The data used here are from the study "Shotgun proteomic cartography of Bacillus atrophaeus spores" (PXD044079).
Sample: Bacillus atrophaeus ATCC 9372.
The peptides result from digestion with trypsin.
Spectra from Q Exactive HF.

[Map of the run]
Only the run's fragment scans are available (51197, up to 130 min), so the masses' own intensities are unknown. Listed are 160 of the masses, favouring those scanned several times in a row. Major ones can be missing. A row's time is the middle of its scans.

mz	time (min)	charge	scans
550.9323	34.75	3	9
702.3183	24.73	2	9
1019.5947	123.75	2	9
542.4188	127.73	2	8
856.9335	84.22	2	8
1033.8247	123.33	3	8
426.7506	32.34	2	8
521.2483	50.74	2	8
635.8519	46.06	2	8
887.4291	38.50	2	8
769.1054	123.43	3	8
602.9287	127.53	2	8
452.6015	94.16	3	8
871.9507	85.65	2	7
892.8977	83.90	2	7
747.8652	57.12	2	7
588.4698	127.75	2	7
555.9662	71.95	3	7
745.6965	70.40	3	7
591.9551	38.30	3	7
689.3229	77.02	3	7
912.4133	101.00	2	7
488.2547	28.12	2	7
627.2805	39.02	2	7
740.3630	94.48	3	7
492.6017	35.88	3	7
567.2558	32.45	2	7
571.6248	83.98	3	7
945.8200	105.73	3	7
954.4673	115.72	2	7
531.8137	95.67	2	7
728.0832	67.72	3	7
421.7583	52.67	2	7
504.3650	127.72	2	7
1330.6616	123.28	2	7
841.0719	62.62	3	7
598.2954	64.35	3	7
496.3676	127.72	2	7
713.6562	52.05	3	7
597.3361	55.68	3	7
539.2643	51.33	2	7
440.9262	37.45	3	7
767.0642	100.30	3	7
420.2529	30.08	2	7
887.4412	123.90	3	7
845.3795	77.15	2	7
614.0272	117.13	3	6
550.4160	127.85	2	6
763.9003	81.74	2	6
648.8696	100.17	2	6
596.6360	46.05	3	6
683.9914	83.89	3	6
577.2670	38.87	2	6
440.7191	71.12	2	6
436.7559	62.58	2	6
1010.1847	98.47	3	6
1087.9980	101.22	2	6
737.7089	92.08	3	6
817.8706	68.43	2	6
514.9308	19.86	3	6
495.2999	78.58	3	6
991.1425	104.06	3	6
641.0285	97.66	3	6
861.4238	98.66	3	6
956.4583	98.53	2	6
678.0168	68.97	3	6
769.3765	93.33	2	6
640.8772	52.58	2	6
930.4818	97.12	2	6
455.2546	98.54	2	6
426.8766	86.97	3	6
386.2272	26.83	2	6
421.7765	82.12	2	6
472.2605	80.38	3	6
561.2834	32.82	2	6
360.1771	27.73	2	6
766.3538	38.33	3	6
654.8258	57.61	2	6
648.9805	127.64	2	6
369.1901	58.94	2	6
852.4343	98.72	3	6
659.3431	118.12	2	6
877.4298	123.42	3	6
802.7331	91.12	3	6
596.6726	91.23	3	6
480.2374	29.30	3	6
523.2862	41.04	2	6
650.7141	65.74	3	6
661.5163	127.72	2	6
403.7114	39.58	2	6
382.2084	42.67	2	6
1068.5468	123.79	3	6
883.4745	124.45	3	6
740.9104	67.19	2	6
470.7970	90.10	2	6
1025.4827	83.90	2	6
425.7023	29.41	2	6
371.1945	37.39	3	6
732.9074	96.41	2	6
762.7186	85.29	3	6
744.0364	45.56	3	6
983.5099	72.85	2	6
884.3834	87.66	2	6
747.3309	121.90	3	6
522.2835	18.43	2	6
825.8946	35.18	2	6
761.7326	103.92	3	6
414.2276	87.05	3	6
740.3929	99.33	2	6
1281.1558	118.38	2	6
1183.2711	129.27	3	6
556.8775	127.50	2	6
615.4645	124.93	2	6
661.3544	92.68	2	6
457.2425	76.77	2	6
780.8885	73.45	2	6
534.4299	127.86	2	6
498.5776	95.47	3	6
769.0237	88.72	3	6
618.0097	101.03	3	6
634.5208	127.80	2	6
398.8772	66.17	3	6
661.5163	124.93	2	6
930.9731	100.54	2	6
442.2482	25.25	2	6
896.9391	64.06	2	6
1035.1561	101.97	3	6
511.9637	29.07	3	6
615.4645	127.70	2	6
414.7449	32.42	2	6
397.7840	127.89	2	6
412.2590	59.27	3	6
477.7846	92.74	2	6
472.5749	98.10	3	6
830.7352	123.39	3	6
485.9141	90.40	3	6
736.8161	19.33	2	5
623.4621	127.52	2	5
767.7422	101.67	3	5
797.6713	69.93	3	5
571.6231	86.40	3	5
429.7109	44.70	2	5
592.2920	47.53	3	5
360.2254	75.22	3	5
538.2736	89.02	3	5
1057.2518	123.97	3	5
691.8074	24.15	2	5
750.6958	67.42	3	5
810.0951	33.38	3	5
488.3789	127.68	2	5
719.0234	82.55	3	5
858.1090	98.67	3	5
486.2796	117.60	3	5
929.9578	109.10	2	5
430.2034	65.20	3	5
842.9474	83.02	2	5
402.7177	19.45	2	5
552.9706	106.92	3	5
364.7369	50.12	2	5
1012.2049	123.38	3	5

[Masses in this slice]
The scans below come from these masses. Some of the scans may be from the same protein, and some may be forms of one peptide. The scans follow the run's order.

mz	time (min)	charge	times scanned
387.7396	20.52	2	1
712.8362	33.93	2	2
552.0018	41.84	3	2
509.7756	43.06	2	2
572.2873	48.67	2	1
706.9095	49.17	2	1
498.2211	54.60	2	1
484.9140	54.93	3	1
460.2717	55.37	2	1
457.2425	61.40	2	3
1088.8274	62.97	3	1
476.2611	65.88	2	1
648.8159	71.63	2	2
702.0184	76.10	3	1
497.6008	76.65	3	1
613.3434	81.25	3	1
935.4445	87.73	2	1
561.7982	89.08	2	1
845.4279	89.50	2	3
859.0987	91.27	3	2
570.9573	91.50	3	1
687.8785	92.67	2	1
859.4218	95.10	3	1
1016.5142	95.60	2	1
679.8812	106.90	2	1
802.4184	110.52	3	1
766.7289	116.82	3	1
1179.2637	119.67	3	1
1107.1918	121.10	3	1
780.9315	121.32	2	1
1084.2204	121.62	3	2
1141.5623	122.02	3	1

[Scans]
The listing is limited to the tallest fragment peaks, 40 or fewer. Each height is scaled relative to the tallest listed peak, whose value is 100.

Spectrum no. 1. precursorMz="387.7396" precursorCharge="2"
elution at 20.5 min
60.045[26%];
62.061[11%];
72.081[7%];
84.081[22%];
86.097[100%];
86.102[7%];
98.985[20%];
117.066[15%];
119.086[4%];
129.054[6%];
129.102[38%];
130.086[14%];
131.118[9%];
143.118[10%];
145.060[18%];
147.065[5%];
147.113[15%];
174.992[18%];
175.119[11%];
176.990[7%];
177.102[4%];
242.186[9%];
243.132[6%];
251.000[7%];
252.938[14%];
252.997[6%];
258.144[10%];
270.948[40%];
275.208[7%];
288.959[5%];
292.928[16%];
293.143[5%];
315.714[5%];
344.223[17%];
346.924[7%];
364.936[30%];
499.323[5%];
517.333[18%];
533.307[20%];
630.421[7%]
First choice: SGLELKK
Match probability: 98%
Could also be: -
Explained peaks: 147.113 = y1 +K | 275.208 = y2 +K | 517.333 = y4 +EL | 630.421 = y5 +L | 315.714 = y5++ | 344.223 = y6++ +G | 145.060 = b2 +SG | 258.144 = b3 +L | 129.102 = y1-H2O | 130.086 = y1-NH3 | 499.323 = y4-H2O | 60.045 = a1 | 117.066 = a2 | 242.186 = int. LK | 243.132 = int. LE | 84.081 = immonium K-NH3 | 86.097 = immonium L/I

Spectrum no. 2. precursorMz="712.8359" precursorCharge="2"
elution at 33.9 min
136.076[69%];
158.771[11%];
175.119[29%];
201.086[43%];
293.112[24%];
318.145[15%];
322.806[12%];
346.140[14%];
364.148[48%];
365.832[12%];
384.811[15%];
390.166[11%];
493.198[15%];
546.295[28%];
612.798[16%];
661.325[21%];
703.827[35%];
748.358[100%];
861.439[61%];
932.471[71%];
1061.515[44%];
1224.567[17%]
First choice: EAYEALSDDQKR
Match probability: 99%
Could also be: -
Explained peaks: 175.119 = y1 +R | 546.295 = y4 +DQK | 661.325 = y5 +D | 748.358 = y6 +S | 861.439 = y7 +L | 932.471 = y8 +A | 1061.515 = y9 +E | 1224.567 = y10 +Y | 612.798 = y10++ | 201.086 = b2 +EA | 364.148 = b3 +Y | 493.198 = b4 +E | 346.140 = b3-H2O | 703.827 = precursor-H2O++ | 293.112 = int. YE | 136.076 = immonium Y

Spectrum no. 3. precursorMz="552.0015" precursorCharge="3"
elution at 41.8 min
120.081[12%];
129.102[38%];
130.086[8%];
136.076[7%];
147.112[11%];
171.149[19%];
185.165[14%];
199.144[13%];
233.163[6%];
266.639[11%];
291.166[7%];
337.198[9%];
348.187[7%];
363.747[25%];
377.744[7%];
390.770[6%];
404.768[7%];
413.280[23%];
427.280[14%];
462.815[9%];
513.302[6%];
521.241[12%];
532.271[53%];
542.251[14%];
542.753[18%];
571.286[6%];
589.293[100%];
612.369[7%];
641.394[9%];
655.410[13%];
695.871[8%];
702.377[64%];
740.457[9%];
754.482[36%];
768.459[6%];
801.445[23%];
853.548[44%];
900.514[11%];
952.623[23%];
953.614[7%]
First choice: IKKGEVVVVIGPSGSGK
Match probability: 99%
Could also be: -
Explained peaks: 147.112 = y1 +K | 291.166 = y3 +SG | 348.187 = y4 +G | 532.271 = y6 +PS | 266.639 = y6++ | 589.293 = y7 +G | 702.377 = y8 +I | 801.445 = y9 +V | 900.514 = y10 +V | 655.410 = b6 | 754.482 = b7 +V | 377.744 = b7++ | 853.548 = b8 +V | 427.280 = b8++ | 952.623 = b9 +V | 129.102 = y1-H2O | 130.086 = y1-NH3 | 571.286 = y7-H2O | 171.149 = int. VV-CO | 199.144 = int. VV

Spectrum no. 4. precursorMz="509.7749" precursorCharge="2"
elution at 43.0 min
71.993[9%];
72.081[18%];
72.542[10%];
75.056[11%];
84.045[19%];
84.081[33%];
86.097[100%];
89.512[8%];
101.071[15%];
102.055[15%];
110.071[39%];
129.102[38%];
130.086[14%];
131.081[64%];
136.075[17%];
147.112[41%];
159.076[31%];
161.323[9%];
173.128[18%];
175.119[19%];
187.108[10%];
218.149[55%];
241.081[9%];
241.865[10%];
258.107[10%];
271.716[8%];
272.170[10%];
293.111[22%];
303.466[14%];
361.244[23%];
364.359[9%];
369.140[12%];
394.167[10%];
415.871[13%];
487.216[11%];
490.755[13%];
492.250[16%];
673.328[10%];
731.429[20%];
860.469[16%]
First choice: SAEEQITIK
Match probability: 99%
Could also be: -
Explained peaks: 147.112 = y1 +K | 361.244 = y3 +TI | 731.429 = y6 +EQI | 860.469 = y7 +E | 159.076 = b2 +SA | 129.102 = y1-H2O | 130.086 = y1-NH3 | 131.081 = a2 | 84.045 = immonium E-H2O | 84.081 = immonium K-NH3 | 86.097 = immonium L/I | 101.071 = immonium Q | 102.055 = immonium E

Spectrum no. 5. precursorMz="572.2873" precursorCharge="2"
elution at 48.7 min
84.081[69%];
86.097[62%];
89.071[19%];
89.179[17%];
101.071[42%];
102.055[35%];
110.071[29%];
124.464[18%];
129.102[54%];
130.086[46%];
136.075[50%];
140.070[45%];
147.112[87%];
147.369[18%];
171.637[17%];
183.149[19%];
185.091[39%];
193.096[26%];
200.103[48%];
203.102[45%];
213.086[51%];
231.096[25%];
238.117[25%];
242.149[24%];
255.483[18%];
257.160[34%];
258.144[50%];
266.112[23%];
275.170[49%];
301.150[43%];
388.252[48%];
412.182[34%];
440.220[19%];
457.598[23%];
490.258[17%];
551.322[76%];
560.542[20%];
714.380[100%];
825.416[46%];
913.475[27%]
First choice: ETAQYYLQK
Match probability: 99%
Could also be: -
Explained peaks: 147.112 = y1 +K | 275.170 = y2 +Q | 388.252 = y3 +L | 551.322 = y4 +Y | 714.380 = y5 +Y | 913.475 = y7 +AQ | 231.096 = b2 +ET | 129.102 = y1-H2O | 130.086 = y1-NH3 | 257.160 = y2-H2O | 258.144 = y2-NH3 | 825.416 = y6-NH3 | 213.086 = b2-H2O | 412.182 = b4-H2O | 102.055 = a1 | 203.102 = a2 | 200.103 = int. AQ | 242.149 = int. LQ | 301.150 = int. TAQ | 84.081 = immonium K-NH3 | 86.097 = immonium L/I | 101.071 = immonium Q | 136.075 = immonium Y

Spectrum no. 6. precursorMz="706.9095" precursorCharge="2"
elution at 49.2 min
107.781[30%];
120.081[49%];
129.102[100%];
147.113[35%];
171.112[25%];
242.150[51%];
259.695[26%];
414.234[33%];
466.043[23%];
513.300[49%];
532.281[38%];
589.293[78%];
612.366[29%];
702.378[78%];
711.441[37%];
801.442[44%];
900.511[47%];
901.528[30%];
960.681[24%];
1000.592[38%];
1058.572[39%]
Relative to scan 3, the neutral mass is about 241.18 Da lighter. Recurring here: scan 3's y1, y6, y7, y8, y9 and y10. Shifted by that mass: that scan's b6 to 414.234 (b4 here), b7 to 513.300 (b5 here), b8 to 612.366 (b6 here), b9 to 711.441 (b7 here).
First choice: KGEVVVVIGPSGSGK
Match probability: 99%
Could also be: -
Explained peaks: 147.113 = y1 +K | 532.281 = y6 | 589.293 = y7 +G | 702.378 = y8 +I | 801.442 = y9 +V | 900.511 = y10 +V | 414.234 = b4 | 513.300 = b5 +V | 612.366 = b6 +V | 711.441 = b7 +V | 129.102 = y1-H2O | 171.112 = int. IG

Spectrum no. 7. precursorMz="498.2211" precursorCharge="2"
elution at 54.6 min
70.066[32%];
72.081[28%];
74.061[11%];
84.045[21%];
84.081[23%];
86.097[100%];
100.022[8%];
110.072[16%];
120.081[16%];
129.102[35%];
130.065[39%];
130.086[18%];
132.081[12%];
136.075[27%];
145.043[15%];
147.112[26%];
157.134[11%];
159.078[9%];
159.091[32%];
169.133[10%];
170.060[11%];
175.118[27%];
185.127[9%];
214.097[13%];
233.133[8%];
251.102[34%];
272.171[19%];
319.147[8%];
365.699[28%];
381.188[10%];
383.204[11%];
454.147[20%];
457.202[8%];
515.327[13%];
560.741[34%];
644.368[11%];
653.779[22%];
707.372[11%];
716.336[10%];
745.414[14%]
First choice: none found

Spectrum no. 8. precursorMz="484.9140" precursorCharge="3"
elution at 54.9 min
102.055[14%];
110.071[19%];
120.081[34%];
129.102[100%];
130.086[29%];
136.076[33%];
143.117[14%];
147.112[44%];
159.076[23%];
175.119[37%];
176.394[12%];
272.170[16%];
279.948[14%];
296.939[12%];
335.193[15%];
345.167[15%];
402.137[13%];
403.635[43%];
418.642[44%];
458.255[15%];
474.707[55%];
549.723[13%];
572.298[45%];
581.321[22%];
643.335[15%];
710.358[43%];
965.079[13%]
First choice: RMGLNAAEQFTSK
Match probability: 99%
Could also be: -
Explained peaks: 147.112 = y1 +K | 335.193 = y3 +TS | 345.167 = b3 +RMG | 458.255 = b4 +L | 572.298 = b5 +N | 643.335 = b6 +A | 129.102 = y1-H2O | 130.086 = y1-NH3 | 102.055 = immonium E | 120.081 = immonium F

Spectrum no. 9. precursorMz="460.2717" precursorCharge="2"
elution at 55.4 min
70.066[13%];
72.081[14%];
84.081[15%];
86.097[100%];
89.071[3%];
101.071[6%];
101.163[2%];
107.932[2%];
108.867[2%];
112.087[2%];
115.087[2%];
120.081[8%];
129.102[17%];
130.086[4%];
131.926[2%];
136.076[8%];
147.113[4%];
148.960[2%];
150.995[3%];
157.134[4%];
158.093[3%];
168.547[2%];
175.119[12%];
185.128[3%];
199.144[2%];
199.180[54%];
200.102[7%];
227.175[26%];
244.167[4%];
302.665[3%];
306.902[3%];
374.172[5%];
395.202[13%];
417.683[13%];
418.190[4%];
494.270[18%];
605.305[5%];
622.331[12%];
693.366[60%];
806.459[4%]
First choice: LLAQVGYR
Match probability: 99%
Could also be: -
Explained peaks: 175.119 = y1 +R | 395.202 = y3 +GY | 494.270 = y4 +V | 622.331 = y5 +Q | 693.366 = y6 +A | 227.175 = b2 +LL | 158.093 = y1-NH3 | 605.305 = y5-NH3 | 199.180 = a2 | 157.134 = int. LA-CO | 185.128 = int. LA | 200.102 = int. AQ | 72.081 = immonium V | 86.097 = immonium L/I | 101.071 = immonium Q | 112.087 = immonium R-NH3 | 136.076 = immonium Y

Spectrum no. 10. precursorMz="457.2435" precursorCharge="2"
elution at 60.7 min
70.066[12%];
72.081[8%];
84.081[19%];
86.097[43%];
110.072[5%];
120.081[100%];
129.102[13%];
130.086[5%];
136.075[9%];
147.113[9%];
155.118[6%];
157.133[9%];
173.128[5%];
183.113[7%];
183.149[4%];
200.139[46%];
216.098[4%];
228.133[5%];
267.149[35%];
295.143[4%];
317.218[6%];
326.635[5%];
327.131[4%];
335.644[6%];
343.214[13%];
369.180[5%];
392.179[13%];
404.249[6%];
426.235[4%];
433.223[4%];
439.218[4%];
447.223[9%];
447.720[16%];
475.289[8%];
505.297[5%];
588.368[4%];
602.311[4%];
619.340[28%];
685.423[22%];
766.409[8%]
First choice: FFNTSGLK
Match probability: 99%
Could also be: -
Explained peaks: 147.113 = y1 +K | 317.218 = y3 +GL | 404.249 = y4 +S | 505.297 = y5 +T | 619.340 = y6 +N | 766.409 = y7 +F | 295.143 = b2 +FF | 129.102 = y1-H2O | 130.086 = y1-NH3 | 602.311 = y6-NH3 | 267.149 = a2 | 216.098 = int. NT | 84.081 = immonium K-NH3 | 86.097 = immonium L/I | 120.081 = immonium F

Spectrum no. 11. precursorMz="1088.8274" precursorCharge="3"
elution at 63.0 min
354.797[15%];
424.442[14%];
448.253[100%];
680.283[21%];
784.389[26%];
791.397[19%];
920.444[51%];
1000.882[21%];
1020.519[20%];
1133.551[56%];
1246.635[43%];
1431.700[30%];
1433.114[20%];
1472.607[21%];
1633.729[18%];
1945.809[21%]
First choice: GSGAKPGTQPDTC[Carbamidomethyl]SQC[Carbamidomethyl]GGSGQLNVEQNTPFGK
Match probability: 60%
Could also be: none of these, probability 40%
Explained peaks: 448.253 = y4 | 791.397 = y7 +QNT | 920.444 = y8 +E | 1133.551 = y10 +NV | 1246.635 = y11 +L | 1431.700 = y13 +GQ | 784.389 = b9

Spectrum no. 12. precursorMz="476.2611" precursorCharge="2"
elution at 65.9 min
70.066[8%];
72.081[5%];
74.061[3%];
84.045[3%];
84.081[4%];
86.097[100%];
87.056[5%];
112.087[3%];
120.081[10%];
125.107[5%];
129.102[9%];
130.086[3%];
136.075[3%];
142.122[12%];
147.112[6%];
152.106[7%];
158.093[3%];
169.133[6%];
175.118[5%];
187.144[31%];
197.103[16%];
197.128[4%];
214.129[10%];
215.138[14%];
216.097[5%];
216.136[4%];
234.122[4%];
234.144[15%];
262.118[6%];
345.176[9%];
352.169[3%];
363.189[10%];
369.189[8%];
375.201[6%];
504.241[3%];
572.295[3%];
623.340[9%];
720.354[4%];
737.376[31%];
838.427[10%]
First choice: LTNFLESK
Match probability: 99%
Could also be: -
Explained peaks: 147.112 = y1 +K | 234.144 = y2 +S | 363.189 = y3 +E | 623.340 = y5 +FL | 737.376 = y6 +N | 369.189 = y6++ | 838.427 = y7 +T | 215.138 = b2 +LT | 129.102 = y1-H2O | 130.086 = y1-NH3 | 216.136 = y2-H2O | 345.176 = y3-H2O | 720.354 = y6-NH3 | 197.128 = b2-H2O | 187.144 = a2 | 216.097 = int. TN | 234.122 = int. NF-CO | 262.118 = int. NF | 375.201 = int. NFL | 504.241 = int. NFLE | 74.061 = immonium T | 84.045 = immonium E-H2O | 84.081 = immonium K-NH3 | 86.097 = immonium L/I | 87.056 = immonium N | 120.081 = immonium F

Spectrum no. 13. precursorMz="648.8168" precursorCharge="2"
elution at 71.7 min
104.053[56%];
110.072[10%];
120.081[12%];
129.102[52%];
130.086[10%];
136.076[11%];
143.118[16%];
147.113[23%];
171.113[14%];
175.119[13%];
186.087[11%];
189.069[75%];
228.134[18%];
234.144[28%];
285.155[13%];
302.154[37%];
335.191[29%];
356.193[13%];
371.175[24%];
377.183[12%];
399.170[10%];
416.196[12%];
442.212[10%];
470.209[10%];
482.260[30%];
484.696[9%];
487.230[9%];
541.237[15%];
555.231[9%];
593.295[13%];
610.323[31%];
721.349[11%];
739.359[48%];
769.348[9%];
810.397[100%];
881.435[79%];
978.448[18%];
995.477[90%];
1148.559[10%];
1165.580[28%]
Compared with scan 8, this peptide measures about 156.10 Da lighter. The peaks in common include scan 8's y1 and y3. Moved by the same mass: that scan's b3 to 189.069 (b2 here), b4 to 302.154 (b3 here), b5 to 416.196 (b4 here), b6 to 487.230 (b5 here).
First choice: MGLNAAEQFTSK
Match probability: 99%
Could also be: -
Explained peaks: 147.113 = y1 +K | 234.144 = y2 +S | 335.191 = y3 +T | 482.260 = y4 +F | 610.323 = y5 +Q | 739.359 = y6 +E | 810.397 = y7 +A | 881.435 = y8 +A | 995.477 = y9 +N | 1165.580 = y11 +GL | 189.069 = b2 +MG | 302.154 = b3 +L | 416.196 = b4 +N | 487.230 = b5 +A | 129.102 = y1-H2O | 130.086 = y1-NH3 | 593.295 = y5-NH3 | 721.349 = y6-H2O | 978.448 = y9-NH3 | 1148.559 = y11-NH3 | 399.170 = b4-NH3 | 470.209 = b5-NH3 | 541.237 = b6-NH3 | 143.118 = int. GL-CO | 171.113 = int. GL | 186.087 = int. NA | 228.134 = int. LN | 285.155 = int. GLN | 356.193 = int. GLNA | 377.183 = int. QFT | 104.053 = immonium M | 120.081 = immonium F

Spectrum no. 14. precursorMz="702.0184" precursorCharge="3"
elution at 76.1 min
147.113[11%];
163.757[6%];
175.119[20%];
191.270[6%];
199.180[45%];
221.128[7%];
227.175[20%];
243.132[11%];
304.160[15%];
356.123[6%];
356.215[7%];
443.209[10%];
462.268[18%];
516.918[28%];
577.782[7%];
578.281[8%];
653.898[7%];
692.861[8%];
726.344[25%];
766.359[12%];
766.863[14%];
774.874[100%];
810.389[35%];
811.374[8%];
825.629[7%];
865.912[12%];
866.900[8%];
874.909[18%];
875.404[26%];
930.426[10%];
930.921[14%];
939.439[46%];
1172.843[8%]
First choice: ILEEAPPAEFYASPREER
Match probability: 90%
Could also be: -
Explained peaks: 175.119 = y1 +R | 304.160 = y2 +E | 577.782 = y9++ | 726.344 = y12++ +PAE | 774.874 = y13++ +P | 810.389 = y14++ +A | 874.909 = y15++ +E | 939.439 = y16++ +E | 227.175 = b2 +IL | 356.215 = b3 +E | 766.359 = y13-NH3++ | 865.912 = y15-H2O++ | 930.426 = y16-H2O++ | 930.921 = y16-NH3++ | 199.180 = a2 | 243.132 = int. LE | 443.209 = int. LEEA | 578.281 = y9++ isotope | 766.863 = y13-NH3++ isotope | 875.404 = y15++ isotope

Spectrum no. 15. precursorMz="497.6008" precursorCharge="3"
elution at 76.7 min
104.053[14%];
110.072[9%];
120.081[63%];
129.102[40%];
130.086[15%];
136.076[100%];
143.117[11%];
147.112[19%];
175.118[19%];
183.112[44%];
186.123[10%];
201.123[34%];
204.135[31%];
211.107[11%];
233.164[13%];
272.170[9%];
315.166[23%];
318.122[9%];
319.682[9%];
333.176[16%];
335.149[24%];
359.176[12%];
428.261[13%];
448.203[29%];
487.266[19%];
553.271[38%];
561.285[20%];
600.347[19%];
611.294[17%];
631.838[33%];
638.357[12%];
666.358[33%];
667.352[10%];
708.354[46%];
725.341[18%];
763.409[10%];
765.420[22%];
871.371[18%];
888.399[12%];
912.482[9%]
First choice: EVADRIVFIDEGK
Match probability: 99%
Could also be: -
Explained peaks: 147.112 = y1 +K | 204.135 = y2 +G | 333.176 = y3 +E | 448.203 = y4 +D | 561.285 = y5 +I | 708.354 = y6 +F | 631.838 = y11++ | 129.102 = y1-H2O | 130.086 = y1-NH3 | 186.123 = y2-H2O | 315.166 = y3-H2O | 211.107 = b2-H2O | 553.271 = b5-H2O | 666.358 = b6-H2O | 765.420 = b7-H2O | 912.482 = b8-H2O | 201.123 = a2 | 120.081 = immonium F

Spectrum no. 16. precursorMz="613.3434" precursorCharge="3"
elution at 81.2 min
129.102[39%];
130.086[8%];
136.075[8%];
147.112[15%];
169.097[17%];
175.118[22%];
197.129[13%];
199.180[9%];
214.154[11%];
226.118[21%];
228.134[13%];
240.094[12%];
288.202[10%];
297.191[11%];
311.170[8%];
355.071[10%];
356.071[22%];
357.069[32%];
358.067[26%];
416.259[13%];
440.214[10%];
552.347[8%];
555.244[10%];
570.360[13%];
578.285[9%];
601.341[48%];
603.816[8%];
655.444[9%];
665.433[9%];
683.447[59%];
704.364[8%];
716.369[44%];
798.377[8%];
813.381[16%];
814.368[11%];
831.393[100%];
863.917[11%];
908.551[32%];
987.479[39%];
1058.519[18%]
First choice: KINITIPAGVDDGQQLR
Match probability: 99%
Could also be: -
Explained peaks: 175.118 = y1 +R | 288.202 = y2 +L | 416.259 = y3 +Q | 601.341 = y5 +GQ | 716.369 = y6 +D | 831.393 = y7 +D | 987.479 = y9 +GV | 1058.519 = y10 +A | 578.285 = y11++ +P | 570.360 = b5 | 683.447 = b6 +I | 908.551 = b9 +PAG | 813.381 = y7-H2O | 814.368 = y7-NH3 | 552.347 = b5-H2O | 665.433 = b6-H2O | 655.444 = a6 | 169.097 = int. PA | 226.118 = int. PAG | 228.134 = int. IN | 440.214 = int. PAGVD

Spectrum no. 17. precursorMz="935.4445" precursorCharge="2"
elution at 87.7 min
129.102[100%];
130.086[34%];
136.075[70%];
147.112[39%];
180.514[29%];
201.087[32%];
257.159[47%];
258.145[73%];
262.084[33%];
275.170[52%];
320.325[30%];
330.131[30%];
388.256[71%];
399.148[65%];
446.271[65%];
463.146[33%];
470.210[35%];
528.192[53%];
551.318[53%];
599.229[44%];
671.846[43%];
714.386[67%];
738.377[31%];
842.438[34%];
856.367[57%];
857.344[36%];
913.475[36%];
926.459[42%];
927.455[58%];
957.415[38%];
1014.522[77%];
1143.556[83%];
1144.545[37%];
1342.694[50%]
Relative to scan 5, this peptide measures about 726.31 Da heavier. The peaks in common include scan 5's y1, y2, y3, y4, y5 and y7. Shifted by that mass: that scan's b2 to 957.415 (b9 here).
First choice: [Gln->pyro-Glu]-QSAEEAKETAQYYLQK
Match probability: 99%
Could also be: -
Explained peaks: 147.112 = y1 +K | 275.170 = y2 +Q | 388.256 = y3 +L | 551.318 = y4 +Y | 714.386 = y5 +Y | 842.438 = y6 +Q | 913.475 = y7 +A | 1014.522 = y8 +T | 1143.556 = y9 +E | 1342.694 = y11 +AK | 671.846 = y11++ | 399.148 = b4 | 528.192 = b5 +E | 599.229 = b6 +A | 856.367 = b8 +KE | 957.415 = b9 +T | 129.102 = y1-H2O | 130.086 = y1-NH3 | 257.159 = y2-H2O | 258.145 = y2-NH3 | 470.210 = b9-H2O++ | 201.087 = int. AE | 330.131 = int. AEE | 136.075 = immonium Y

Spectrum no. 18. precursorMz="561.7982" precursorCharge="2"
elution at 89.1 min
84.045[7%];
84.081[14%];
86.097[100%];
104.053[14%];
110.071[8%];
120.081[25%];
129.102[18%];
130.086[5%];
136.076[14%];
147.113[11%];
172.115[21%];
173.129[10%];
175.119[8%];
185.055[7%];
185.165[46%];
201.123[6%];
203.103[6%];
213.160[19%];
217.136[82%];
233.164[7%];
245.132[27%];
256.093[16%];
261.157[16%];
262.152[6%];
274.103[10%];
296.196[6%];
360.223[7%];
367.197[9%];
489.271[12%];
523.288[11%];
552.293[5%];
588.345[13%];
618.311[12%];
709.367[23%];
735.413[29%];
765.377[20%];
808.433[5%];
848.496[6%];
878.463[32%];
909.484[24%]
First choice: MILFEEVNK
Match probability: 99%
Could also be: -
Explained peaks: 147.113 = y1 +K | 261.157 = y2 +N | 360.223 = y3 +V | 489.271 = y4 +E | 618.311 = y5 +E | 765.377 = y6 +F | 878.463 = y7 +L | 245.132 = b2 +MI | 129.102 = y1-H2O | 130.086 = y1-NH3 | 217.136 = a2 | 84.045 = immonium E-H2O | 84.081 = immonium K-NH3 | 86.097 = immonium L/I | 104.053 = immonium M | 120.081 = immonium F
Likely co-fragmented peptide: DSAIFVNISR/2 at m/z 561.30, with 175.119 = y1 | 262.152 = y2 | 274.103 = b3 | 588.345 = y5 | 735.413 = y6 | 848.496 = y7

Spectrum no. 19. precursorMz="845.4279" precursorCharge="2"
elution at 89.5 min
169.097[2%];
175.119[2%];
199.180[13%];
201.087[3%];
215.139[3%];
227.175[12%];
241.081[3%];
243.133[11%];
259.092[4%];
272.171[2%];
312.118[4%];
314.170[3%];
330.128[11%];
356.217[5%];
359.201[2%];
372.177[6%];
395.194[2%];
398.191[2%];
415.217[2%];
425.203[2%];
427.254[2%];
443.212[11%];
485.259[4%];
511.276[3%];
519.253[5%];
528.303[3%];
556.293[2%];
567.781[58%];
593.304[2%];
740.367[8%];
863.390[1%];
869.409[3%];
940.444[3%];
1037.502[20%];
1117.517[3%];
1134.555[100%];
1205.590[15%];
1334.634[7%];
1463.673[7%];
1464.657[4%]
Against scan 14, this peptide measures about 414.19 Da lighter. Recurring here: scan 14's b2, b3 and y1. Shifted by that mass, divided by the ion's charge: scan 14's y12++ to 519.253 (y9++ here), y13++ to 567.781 (y10++ here).
First choice: ILEEAPPAEFYASPR
Match probability: 99%
Could also be: -
Explained peaks: 175.119 = y1 +R | 272.171 = y2 +P | 359.201 = y3 +S | 593.304 = y5 +YA | 740.367 = y6 +F | 869.409 = y7 +E | 940.444 = y8 +A | 1037.502 = y9 +P | 519.253 = y9++ | 1134.555 = y10 +P | 567.781 = y10++ | 1205.590 = y11 +A | 1334.634 = y12 +E | 1463.673 = y13 +E | 227.175 = b2 +IL | 356.217 = b3 +E | 485.259 = b4 +E | 556.293 = b5 +A | 1117.517 = y10-NH3 | 199.180 = a2 | 528.303 = a5 | 169.097 = int. AP | 201.087 = int. EA | 215.139 = int. LE-CO | 241.081 = int. EE-H2O | 243.133 = int. LE | 259.092 = int. EE | 312.118 = int. EEA-H2O | 330.128 = int. EEA | 372.177 = int. LEE | 395.194 = int. EAPP | 443.212 = int. LEEA

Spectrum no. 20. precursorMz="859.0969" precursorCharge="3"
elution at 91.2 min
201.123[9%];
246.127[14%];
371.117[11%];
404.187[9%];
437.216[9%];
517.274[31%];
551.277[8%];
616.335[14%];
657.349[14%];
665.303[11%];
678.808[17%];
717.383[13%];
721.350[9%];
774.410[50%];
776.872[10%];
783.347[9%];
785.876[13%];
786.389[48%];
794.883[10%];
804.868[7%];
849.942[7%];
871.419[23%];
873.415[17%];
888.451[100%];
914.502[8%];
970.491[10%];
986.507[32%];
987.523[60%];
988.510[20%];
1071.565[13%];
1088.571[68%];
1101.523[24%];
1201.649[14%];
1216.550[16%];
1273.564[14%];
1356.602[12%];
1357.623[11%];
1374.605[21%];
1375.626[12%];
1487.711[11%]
First choice: C[Carbamidomethyl]INRLESIDDGTLTVNGTVINDR
Match probability: 99%
Could also be: -
Explained peaks: 404.187 = y3 +NDR | 517.274 = y4 +I | 616.335 = y5 +V | 717.383 = y6 +T | 774.410 = y7 +G | 888.451 = y8 +N | 987.523 = y9 +V | 1088.571 = y10 +T | 1201.649 = y11 +L | 657.349 = b5 | 786.389 = b6 +E | 873.415 = b7 +S | 437.216 = b7++ | 986.507 = b8 +I | 1101.523 = b9 +D | 551.277 = b9++ | 1216.550 = b10 +D | 1273.564 = b11 +G | 1374.605 = b12 +T | 1487.711 = b13 +L | 794.883 = b14++ +T | 871.419 = y8-NH3 | 970.491 = y9-NH3 | 1356.602 = b12-H2O | 1357.623 = b12-NH3 | 678.808 = b12-H2O++ | 785.876 = b14-H2O++ | 246.127 = a2 | 201.123 = int. SI

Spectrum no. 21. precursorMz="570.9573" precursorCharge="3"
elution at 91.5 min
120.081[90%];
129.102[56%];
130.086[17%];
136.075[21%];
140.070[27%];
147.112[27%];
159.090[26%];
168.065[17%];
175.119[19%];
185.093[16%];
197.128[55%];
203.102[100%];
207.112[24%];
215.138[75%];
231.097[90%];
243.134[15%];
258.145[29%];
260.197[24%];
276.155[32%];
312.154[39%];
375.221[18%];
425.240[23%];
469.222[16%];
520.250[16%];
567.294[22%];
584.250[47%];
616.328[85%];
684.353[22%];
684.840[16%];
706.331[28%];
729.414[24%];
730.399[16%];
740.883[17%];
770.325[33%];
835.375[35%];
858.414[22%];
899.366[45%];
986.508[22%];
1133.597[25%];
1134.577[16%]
First choice: TELSFFEQLPKDEK
Match probability: 99%
Could also be: -
Explained peaks: 147.112 = y1 +K | 276.155 = y2 +E | 616.328 = y5 +PKD | 729.414 = y6 +L | 986.508 = y8 +EQ | 1133.597 = y9 +F | 567.294 = y9++ | 684.353 = y11++ +SF | 740.883 = y12++ +L | 231.097 = b2 +TE | 129.102 = y1-H2O | 130.086 = y1-NH3 | 258.145 = y2-H2O | 203.102 = a2 | 215.138 = int. EL-CO | 243.134 = int. EL | 120.081 = immonium F

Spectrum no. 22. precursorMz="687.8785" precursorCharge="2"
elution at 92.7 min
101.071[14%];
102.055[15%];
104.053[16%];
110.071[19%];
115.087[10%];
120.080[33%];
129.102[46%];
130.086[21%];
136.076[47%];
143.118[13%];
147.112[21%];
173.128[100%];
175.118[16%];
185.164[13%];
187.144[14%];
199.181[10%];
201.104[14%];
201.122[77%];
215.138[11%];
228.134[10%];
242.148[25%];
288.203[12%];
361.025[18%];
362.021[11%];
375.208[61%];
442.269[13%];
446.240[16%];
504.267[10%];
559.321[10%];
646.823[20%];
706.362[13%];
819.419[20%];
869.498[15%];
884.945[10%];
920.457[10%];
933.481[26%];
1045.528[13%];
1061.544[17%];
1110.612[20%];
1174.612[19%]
First choice: TVLQNIM[Oxidation]LAPMK
Match probability: 99%
Could also be: -
Explained peaks: 147.112 = y1 +K | 375.208 = y3 +PM | 446.240 = y4 +A | 559.321 = y5 +L | 706.362 = y6 +M[Oxidation] | 933.481 = y8 +NI | 1061.544 = y9 +Q | 1174.612 = y10 +L | 201.122 = b2 +TV | 442.269 = b4 +LQ | 129.102 = y1-H2O | 130.086 = y1-NH3 | 173.128 = a2 | 228.134 = int. NI | 242.148 = int. LQ | 101.071 = immonium Q | 104.053 = immonium M

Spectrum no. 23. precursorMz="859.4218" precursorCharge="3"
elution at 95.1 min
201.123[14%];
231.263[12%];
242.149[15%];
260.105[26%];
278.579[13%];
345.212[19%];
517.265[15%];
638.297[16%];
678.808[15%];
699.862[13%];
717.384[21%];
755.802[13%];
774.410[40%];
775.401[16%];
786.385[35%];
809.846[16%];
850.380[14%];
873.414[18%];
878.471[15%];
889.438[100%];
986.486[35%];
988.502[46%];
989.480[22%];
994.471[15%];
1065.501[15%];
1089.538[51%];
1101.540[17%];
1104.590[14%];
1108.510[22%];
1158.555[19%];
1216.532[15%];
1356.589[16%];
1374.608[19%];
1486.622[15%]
Relative to scan 20, this peptide measures about 0.97 Da heavier. Shared peaks include scan 20's b7, b8, b9, b10, b12, y4, y6 and y7. Shifted by that mass: scan 20's y8 to 889.438, y9 to 988.502, y10 to 1089.538.
First choice: C[Carbamidomethyl]INRLESIDDGTLTVN[Deamidated]GTVINDR
Match probability: 90%
Could also be: -
Explained peaks: 517.265 = y4 | 717.384 = y6 +TV | 774.410 = y7 +G | 889.438 = y8 +N[Deamidated] | 988.502 = y9 +V | 1089.538 = y10 +T | 786.385 = b6 | 873.414 = b7 +S | 986.486 = b8 +I | 1101.540 = b9 +D | 1216.532 = b10 +D | 1374.608 = b12 +GT | 1356.589 = b12-H2O | 678.808 = b12-H2O++ | 201.123 = int. SI

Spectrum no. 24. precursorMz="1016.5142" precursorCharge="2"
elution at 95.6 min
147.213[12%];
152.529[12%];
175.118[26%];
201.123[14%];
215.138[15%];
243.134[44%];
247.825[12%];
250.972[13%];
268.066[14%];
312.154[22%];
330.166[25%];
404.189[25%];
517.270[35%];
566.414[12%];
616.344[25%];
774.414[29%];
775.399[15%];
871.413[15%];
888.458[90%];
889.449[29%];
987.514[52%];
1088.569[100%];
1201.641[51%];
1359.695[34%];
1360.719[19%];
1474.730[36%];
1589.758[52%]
Relative to scan 20, the neutral mass is about 543.26 Da lighter. The peaks in common include scan 20's y3, y4, y5, y7, y8, y9, y10 and y11. Shifted by that mass: scan 20's b6 to 243.134 (b2 here), b7 to 330.166 (b3 here).
First choice: LESIDDGTLTVNGTVINDR
Match probability: 99%
Could also be: -
Explained peaks: 175.118 = y1 +R | 404.189 = y3 +ND | 517.270 = y4 +I | 616.344 = y5 +V | 774.414 = y7 +GT | 888.458 = y8 +N | 987.514 = y9 +V | 1088.569 = y10 +T | 1201.641 = y11 +L | 1474.730 = y14 +DGT | 1589.758 = y15 +D | 243.134 = b2 +LE | 330.166 = b3 +S | 871.413 = y8-NH3 | 312.154 = b3-H2O | 215.138 = a2 | 201.123 = int. SI

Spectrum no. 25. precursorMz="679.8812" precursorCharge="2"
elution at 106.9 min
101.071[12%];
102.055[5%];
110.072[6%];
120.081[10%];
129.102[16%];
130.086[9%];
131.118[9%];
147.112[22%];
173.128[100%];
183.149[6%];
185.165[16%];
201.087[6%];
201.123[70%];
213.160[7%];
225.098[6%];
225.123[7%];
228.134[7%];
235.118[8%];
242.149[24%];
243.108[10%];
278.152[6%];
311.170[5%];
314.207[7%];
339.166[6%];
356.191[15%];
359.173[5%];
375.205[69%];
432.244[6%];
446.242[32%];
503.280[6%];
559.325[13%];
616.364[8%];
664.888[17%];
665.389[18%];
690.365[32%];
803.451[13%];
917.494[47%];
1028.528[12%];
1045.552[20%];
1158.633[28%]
Against scan 22, the neutral mass is about 15.99 Da lighter. The peaks in common include that scan's b2, y1, y3, y4 and y5. Moved by the same mass: scan 22's y6 to 690.365, y8 to 917.494, y9 to 1045.552, y10 to 1158.633.
First choice: TVLQNIMLAPMK
Match probability: 99%
Could also be: -
Explained peaks: 147.112 = y1 +K | 278.152 = y2 +M | 375.205 = y3 +P | 446.242 = y4 +A | 559.325 = y5 +L | 690.365 = y6 +M | 803.451 = y7 +I | 917.494 = y8 +N | 1045.552 = y9 +Q | 1158.633 = y10 +L | 201.123 = b2 +TV | 314.207 = b3 +L | 129.102 = y1-H2O | 130.086 = y1-NH3 | 1028.528 = y9-NH3 | 173.128 = a2 | 185.165 = int. VL-CO | 213.160 = int. VL | 228.134 = int. NI | 242.149 = int. LQ | 243.108 = int. QN | 356.191 = int. LQN | 359.173 = int. NIM | 101.071 = immonium Q

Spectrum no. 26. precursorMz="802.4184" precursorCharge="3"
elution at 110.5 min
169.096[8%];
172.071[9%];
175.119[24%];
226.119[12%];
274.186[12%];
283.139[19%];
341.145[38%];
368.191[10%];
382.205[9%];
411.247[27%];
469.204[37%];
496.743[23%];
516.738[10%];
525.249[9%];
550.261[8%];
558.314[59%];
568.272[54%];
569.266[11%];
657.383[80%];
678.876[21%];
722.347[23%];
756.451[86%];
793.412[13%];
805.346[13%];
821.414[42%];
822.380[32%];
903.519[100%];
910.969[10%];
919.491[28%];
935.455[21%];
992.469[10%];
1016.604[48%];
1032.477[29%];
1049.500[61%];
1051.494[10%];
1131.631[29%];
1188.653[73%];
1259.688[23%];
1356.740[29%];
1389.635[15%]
First choice: PVGQGEPGVNGGPAGDLFVVFHVR
Match probability: 55%
Could also be: VPGQGEPGVNGGPAGDLFVVFHVR, probability 20%; none of these, probability 25%
The order of two neighbouring residues is in doubt.
Explained peaks for the first candidate: 175.119 = y1 +R | 274.186 = y2 +V | 411.247 = y3 +H | 558.314 = y4 +F | 657.383 = y5 +V | 756.451 = y6 +V | 903.519 = y7 +F | 1016.604 = y8 +L | 1131.631 = y9 +D | 1188.653 = y10 +G | 1259.688 = y11 +A | 1356.740 = y12 +P | 678.876 = y12++ | 919.491 = y18++ | 382.205 = b4 | 568.272 = b6 +GE | 722.347 = b8 +PG | 821.414 = b9 +V | 935.455 = b10 +N | 1049.500 = b12 +GG | 1389.635 = b16 | 910.969 = y18-NH3++ | 550.261 = b6-H2O | 1032.477 = b12-NH3 | 169.096 = int. PA | 172.071 = int. NG | 226.119 = int. GPA | 283.139 = int. GGPA | 341.145 = int. GEPG | 368.191 = int. PGVN

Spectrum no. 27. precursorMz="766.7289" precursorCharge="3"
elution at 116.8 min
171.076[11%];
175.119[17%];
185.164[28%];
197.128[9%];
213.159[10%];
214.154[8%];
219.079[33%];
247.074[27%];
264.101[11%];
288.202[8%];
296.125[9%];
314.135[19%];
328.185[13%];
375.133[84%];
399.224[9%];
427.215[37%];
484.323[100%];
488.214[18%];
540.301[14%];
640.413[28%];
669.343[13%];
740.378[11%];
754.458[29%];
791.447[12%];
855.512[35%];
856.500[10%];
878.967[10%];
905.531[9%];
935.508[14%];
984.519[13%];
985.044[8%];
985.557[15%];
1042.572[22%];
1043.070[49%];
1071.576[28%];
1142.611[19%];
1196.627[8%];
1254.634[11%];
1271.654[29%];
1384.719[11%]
First choice: DMQIPSELIEASETNGVPVLR
Match probability: 99%
Could also be: -
Explained peaks: 175.119 = y1 +R | 288.202 = y2 +L | 484.323 = y4 +PV | 640.413 = y6 +GV | 754.458 = y7 +N | 855.512 = y8 +T | 1071.576 = y10 +SE | 1142.611 = y11 +A | 1271.654 = y12 +E | 247.074 = b2 +DM | 375.133 = b3 +Q | 488.214 = b4 +I | 1254.634 = y12-NH3 | 219.079 = a2 | 185.164 = int. VL-CO | 197.128 = int. VP | 213.159 = int. VL | 296.125 = int. PSE-H2O | 314.135 = int. PSE | 427.215 = int. IPSE | 540.301 = int. PSELI | 669.343 = int. PSELIE

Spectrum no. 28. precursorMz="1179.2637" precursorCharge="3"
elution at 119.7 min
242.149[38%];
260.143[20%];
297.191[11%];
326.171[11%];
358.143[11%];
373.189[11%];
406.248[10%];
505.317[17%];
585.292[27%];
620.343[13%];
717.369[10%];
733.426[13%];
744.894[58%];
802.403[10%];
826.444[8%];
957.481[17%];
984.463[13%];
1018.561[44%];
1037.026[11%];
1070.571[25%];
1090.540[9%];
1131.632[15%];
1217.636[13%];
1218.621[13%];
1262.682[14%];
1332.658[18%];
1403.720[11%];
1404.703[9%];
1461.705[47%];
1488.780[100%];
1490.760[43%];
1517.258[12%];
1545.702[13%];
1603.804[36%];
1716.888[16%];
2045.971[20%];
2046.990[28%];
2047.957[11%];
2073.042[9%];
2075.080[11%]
First choice: GLAMKPEVMLFDEPTSALDPEMIGEVLDVMKK with an M+2 precursor
Match probability: 99%
Could also be: -
Explained peaks: 406.248 = y3 +MKK | 505.317 = y4 +V | 620.343 = y5 +D | 733.426 = y6 +L | 1018.561 = y9 +GEV | 1131.632 = y10 +I | 1262.682 = y11 +M | 1488.780 = y13 +PE | 744.894 = y13++ | 1603.804 = y14 +D | 802.403 = y14++ | 1716.888 = y15 +L | 2073.042 = y19 | 1037.026 = y19++ | 1517.258 = y27++ | 242.149 = b3 +GLA | 373.189 = b4 +M | 826.444 = b8 | 957.481 = b9 +M | 1070.571 = b10 +L | 1217.636 = b11 +F | 1332.658 = b12 +D | 1461.705 = b13 +E | 2045.971 = b19 | 260.143 = int. MK | 326.171 = int. PEV | 358.143 = int. PEM | 2046.990 = b19 isotope

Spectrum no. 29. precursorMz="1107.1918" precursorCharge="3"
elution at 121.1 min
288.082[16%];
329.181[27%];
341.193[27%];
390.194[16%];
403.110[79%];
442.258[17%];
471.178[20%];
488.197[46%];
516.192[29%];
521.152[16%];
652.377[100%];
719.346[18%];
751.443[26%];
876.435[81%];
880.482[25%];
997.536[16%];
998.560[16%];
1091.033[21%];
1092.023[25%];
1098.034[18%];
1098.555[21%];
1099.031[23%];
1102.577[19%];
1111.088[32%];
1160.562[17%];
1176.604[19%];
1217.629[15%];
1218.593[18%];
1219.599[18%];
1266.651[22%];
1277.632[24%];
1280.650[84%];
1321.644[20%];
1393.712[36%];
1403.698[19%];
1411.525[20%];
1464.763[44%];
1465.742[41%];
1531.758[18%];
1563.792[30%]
First choice: DGDDIYC[Carbamidomethyl]EMPLTFAQVALGDEVEVPTLHGK
Match probability: 90%
Could also be: -
Explained peaks: 341.193 = y3 +HGK | 652.377 = y6 +PTL | 751.443 = y7 +V | 880.482 = y8 +E | 1280.650 = y12 | 1393.712 = y13 +L | 1464.763 = y14 +A | 1111.088 = y21++ | 1176.604 = y22++ +M | 288.082 = b3 +DGD | 403.110 = b4 +D | 516.192 = b5 +I | 1102.577 = y21-NH3++ | 488.197 = a5

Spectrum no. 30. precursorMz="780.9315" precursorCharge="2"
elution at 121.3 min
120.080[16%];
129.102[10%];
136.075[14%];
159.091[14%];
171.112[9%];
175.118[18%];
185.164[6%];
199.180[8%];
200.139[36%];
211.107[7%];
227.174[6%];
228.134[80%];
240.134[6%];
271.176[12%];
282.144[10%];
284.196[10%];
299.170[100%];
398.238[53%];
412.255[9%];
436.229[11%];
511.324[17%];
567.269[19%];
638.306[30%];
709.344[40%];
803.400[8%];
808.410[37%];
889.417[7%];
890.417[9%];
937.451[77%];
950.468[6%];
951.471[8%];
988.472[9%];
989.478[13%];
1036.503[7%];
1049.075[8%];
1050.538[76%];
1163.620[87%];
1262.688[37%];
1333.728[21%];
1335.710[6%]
First choice: NLAVIIEVAAMNFR
Match probability: 99%
Could also be: -
Explained peaks: 175.118 = y1 +R | 436.229 = y3 +NF | 567.269 = y4 +M | 638.306 = y5 +A | 709.344 = y6 +A | 808.410 = y7 +V | 937.451 = y8 +E | 1050.538 = y9 +I | 1163.620 = y10 +I | 1262.688 = y11 +V | 1333.728 = y12 +A | 228.134 = b2 +NL | 299.170 = b3 +A | 398.238 = b4 +V | 511.324 = b5 +I | 211.107 = b2-NH3 | 282.144 = b3-NH3 | 200.139 = a2 | 271.176 = a3 | 171.112 = int. AV | 199.180 = int. II-CO | 227.174 = int. II | 284.196 = int. LAV | 120.080 = immonium F

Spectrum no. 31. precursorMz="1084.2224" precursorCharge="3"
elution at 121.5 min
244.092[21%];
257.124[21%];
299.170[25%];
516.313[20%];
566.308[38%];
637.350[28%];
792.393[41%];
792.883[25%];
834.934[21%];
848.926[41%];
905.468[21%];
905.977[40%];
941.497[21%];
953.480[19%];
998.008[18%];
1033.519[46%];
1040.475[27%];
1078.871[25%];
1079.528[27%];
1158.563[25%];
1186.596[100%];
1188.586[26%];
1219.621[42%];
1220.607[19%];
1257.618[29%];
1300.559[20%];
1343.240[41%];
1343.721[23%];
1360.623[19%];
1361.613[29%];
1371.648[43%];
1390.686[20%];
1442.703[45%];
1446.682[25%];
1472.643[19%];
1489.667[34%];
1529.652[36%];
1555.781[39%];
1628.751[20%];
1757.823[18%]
First choice: no peptide assigned

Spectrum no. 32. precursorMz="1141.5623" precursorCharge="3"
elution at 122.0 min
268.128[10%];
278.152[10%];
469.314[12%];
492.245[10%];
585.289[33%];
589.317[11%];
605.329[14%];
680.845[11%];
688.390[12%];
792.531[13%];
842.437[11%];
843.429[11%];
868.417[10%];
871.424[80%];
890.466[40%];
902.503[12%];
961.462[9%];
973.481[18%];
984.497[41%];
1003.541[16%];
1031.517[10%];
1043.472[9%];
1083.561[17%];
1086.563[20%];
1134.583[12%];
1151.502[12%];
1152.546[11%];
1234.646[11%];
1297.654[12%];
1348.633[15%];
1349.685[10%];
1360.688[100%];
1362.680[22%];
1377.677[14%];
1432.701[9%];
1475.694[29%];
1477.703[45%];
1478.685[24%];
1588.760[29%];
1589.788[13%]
First choice: GLAM[Oxidation]KPEVMLFDEPTSALDPEMIGEVLDVMK with an M+1 precursor
Match probability: 85%
Could also be: GLAMKPEVM[Oxidation]LFDEPTSALDPEMIGEVLDVMK with an M+1 precursor, probability 5%
The doubt is over which residue is modified.
Explained peaks for the first candidate: 278.152 = y2 +MK | 492.245 = y4 +DV | 605.329 = y5 +L | 890.466 = y8 +GEV | 1003.541 = y9 +I | 1134.583 = y10 +M | 1360.688 = y12 +PE | 680.845 = y12++ | 1475.694 = y13 +D | 842.437 = b8 | 973.481 = b9 +M | 1086.563 = b10 +L | 1477.703 = b13 +FDE | 585.289 = int. PTSALD

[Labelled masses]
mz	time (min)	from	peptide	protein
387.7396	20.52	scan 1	SGLELKK	Oxidoreductase with thioredoxin domain (A0ABN3ZE97)
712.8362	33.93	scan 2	EAYEALSDDQKR	dnaJ
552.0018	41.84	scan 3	IKKGEVVVVIGPSGSGK	Glutamine ABC transporter (ATP-binding protein) (A0ABM5LZR0)
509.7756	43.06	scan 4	SAEEQITIK	Iron(III) dicitrate-binding lipoprotein (A0ABN3Z6E4)
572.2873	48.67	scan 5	ETAQYYLQK	Glutamine ABC transporter (ATP-binding protein) (A0ABM5LZR0)
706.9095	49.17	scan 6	KGEVVVVIGPSGSGK	Glutamine ABC transporter (ATP-binding protein) (A0ABM5LZR0)
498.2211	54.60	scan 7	unassigned	-
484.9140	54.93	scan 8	RMGLNAAEQFTSK	hprK
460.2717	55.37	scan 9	LLAQVGYR	Iron(III) dicitrate-binding lipoprotein (A0ABN3Z6E4)
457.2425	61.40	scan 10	FFNTSGLK	Oxidoreductase with thioredoxin domain (A0ABN3ZE97)
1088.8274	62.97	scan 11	GSGAKPGTQPDTC[Carbamidomethyl]SQC[Carbamidomethyl]GGSGQLNVEQNTPFGK (uncertain)	dnaJ, if the peptide is right
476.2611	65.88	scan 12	LTNFLESK	hprK
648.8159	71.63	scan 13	MGLNAAEQFTSK	hprK
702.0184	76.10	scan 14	ILEEAPPAEFYASPREER	Glutamine ABC transporter (ATP-binding protein) (A0ABM5LZR0)
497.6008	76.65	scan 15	EVADRIVFIDEGK	Glutamine ABC transporter (ATP-binding protein) (A0ABM5LZR0)
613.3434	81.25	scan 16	KINITIPAGVDDGQQLR	dnaJ
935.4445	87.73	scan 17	[Gln->pyro-Glu]-QSAEEAKETAQYYLQK	Glutamine ABC transporter (ATP-binding protein) (A0ABM5LZR0)
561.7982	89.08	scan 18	MILFEEVNK	Glutamine ABC transporter (ATP-binding protein) (A0ABM5LZR0)
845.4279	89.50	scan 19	ILEEAPPAEFYASPR	Glutamine ABC transporter (ATP-binding protein) (A0ABM5LZR0)
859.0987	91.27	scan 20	C[Carbamidomethyl]INRLESIDDGTLTVNGTVINDR	Glutamine ABC transporter (ATP-binding protein) (A0ABM5LZR0)
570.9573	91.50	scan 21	TELSFFEQLPKDEK	hprK
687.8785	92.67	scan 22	TVLQNIM[Oxidation]LAPMK	Glutamine ABC transporter (ATP-binding protein) (A0ABM5LZR0)
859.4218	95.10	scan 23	C[Carbamidomethyl]INRLESIDDGTLTVN[Deamidated]GTVINDR	Glutamine ABC transporter (ATP-binding protein) (A0ABM5LZR0)
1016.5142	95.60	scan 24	LESIDDGTLTVNGTVINDR	Glutamine ABC transporter (ATP-binding protein) (A0ABM5LZR0)
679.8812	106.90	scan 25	TVLQNIMLAPMK	Glutamine ABC transporter (ATP-binding protein) (A0ABM5LZR0)
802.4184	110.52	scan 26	PVGQGEPGVNGGPAGDLFVVFHVR (uncertain)	-
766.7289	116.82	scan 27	DMQIPSELIEASETNGVPVLR	hprK
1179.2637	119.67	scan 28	GLAMKPEVMLFDEPTSALDPEMIGEVLDVMKK with an M+2 precursor	Glutamine ABC transporter (ATP-binding protein) (A0ABM5LZR0)
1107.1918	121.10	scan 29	DGDDIYC[Carbamidomethyl]EMPLTFAQVALGDEVEVPTLHGK	dnaJ
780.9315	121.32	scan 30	NLAVIIEVAAMNFR	hprK
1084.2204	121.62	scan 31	unassigned	-
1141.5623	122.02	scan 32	GLAM[Oxidation]KPEVMLFDEPTSALDPEMIGEVLDVMK with an M+1 precursor (site uncertain)	Glutamine ABC transporter (ATP-binding protein) (A0ABM5LZR0)

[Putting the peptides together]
- Scans 1 and 10: 2 peptides of Oxidoreductase with thioredoxin domain (BATR1942_14325, A0ABN3ZE97). These scans cover residues 50-64 of its 118 residues.
- Scans 2, 16 and 29: 3 peptides of Chaperone protein DnaJ (dnaJ, A0ABM5LZD0). These scans cover residues 51-62, 212-228 and 260-289 of its 371 residues. Scan 11 may belong here too.
- Scans 3, 5, 6, 14, 15, 17, 18, 19, 20, 22, 23, 24, 25, 28 and 32: 13 peptides of Glutamine ABC transporter (ATP-binding protein) (BATR1942_11430, A0ABM5LZR0). These scans cover residues 1-9, 24-40, 46-68, 93-104, 108-123, 150-181 and 201-231 of its 242 residues.
- Scans 4 and 9: 2 peptides of Iron(III) dicitrate-binding lipoprotein (BATR1942_02775, A0ABN3Z6E4). These scans cover residues 29-37 and 213-220 of its 320 residues.
- Scans 8, 12, 13, 21, 27 and 30: 6 peptides of HPr kinase/phosphorylase (hprK, A0ABM5M1I9). These scans cover residues 58-71, 91-111, 123-130, 270-283 and 286-298 of its 310 residues.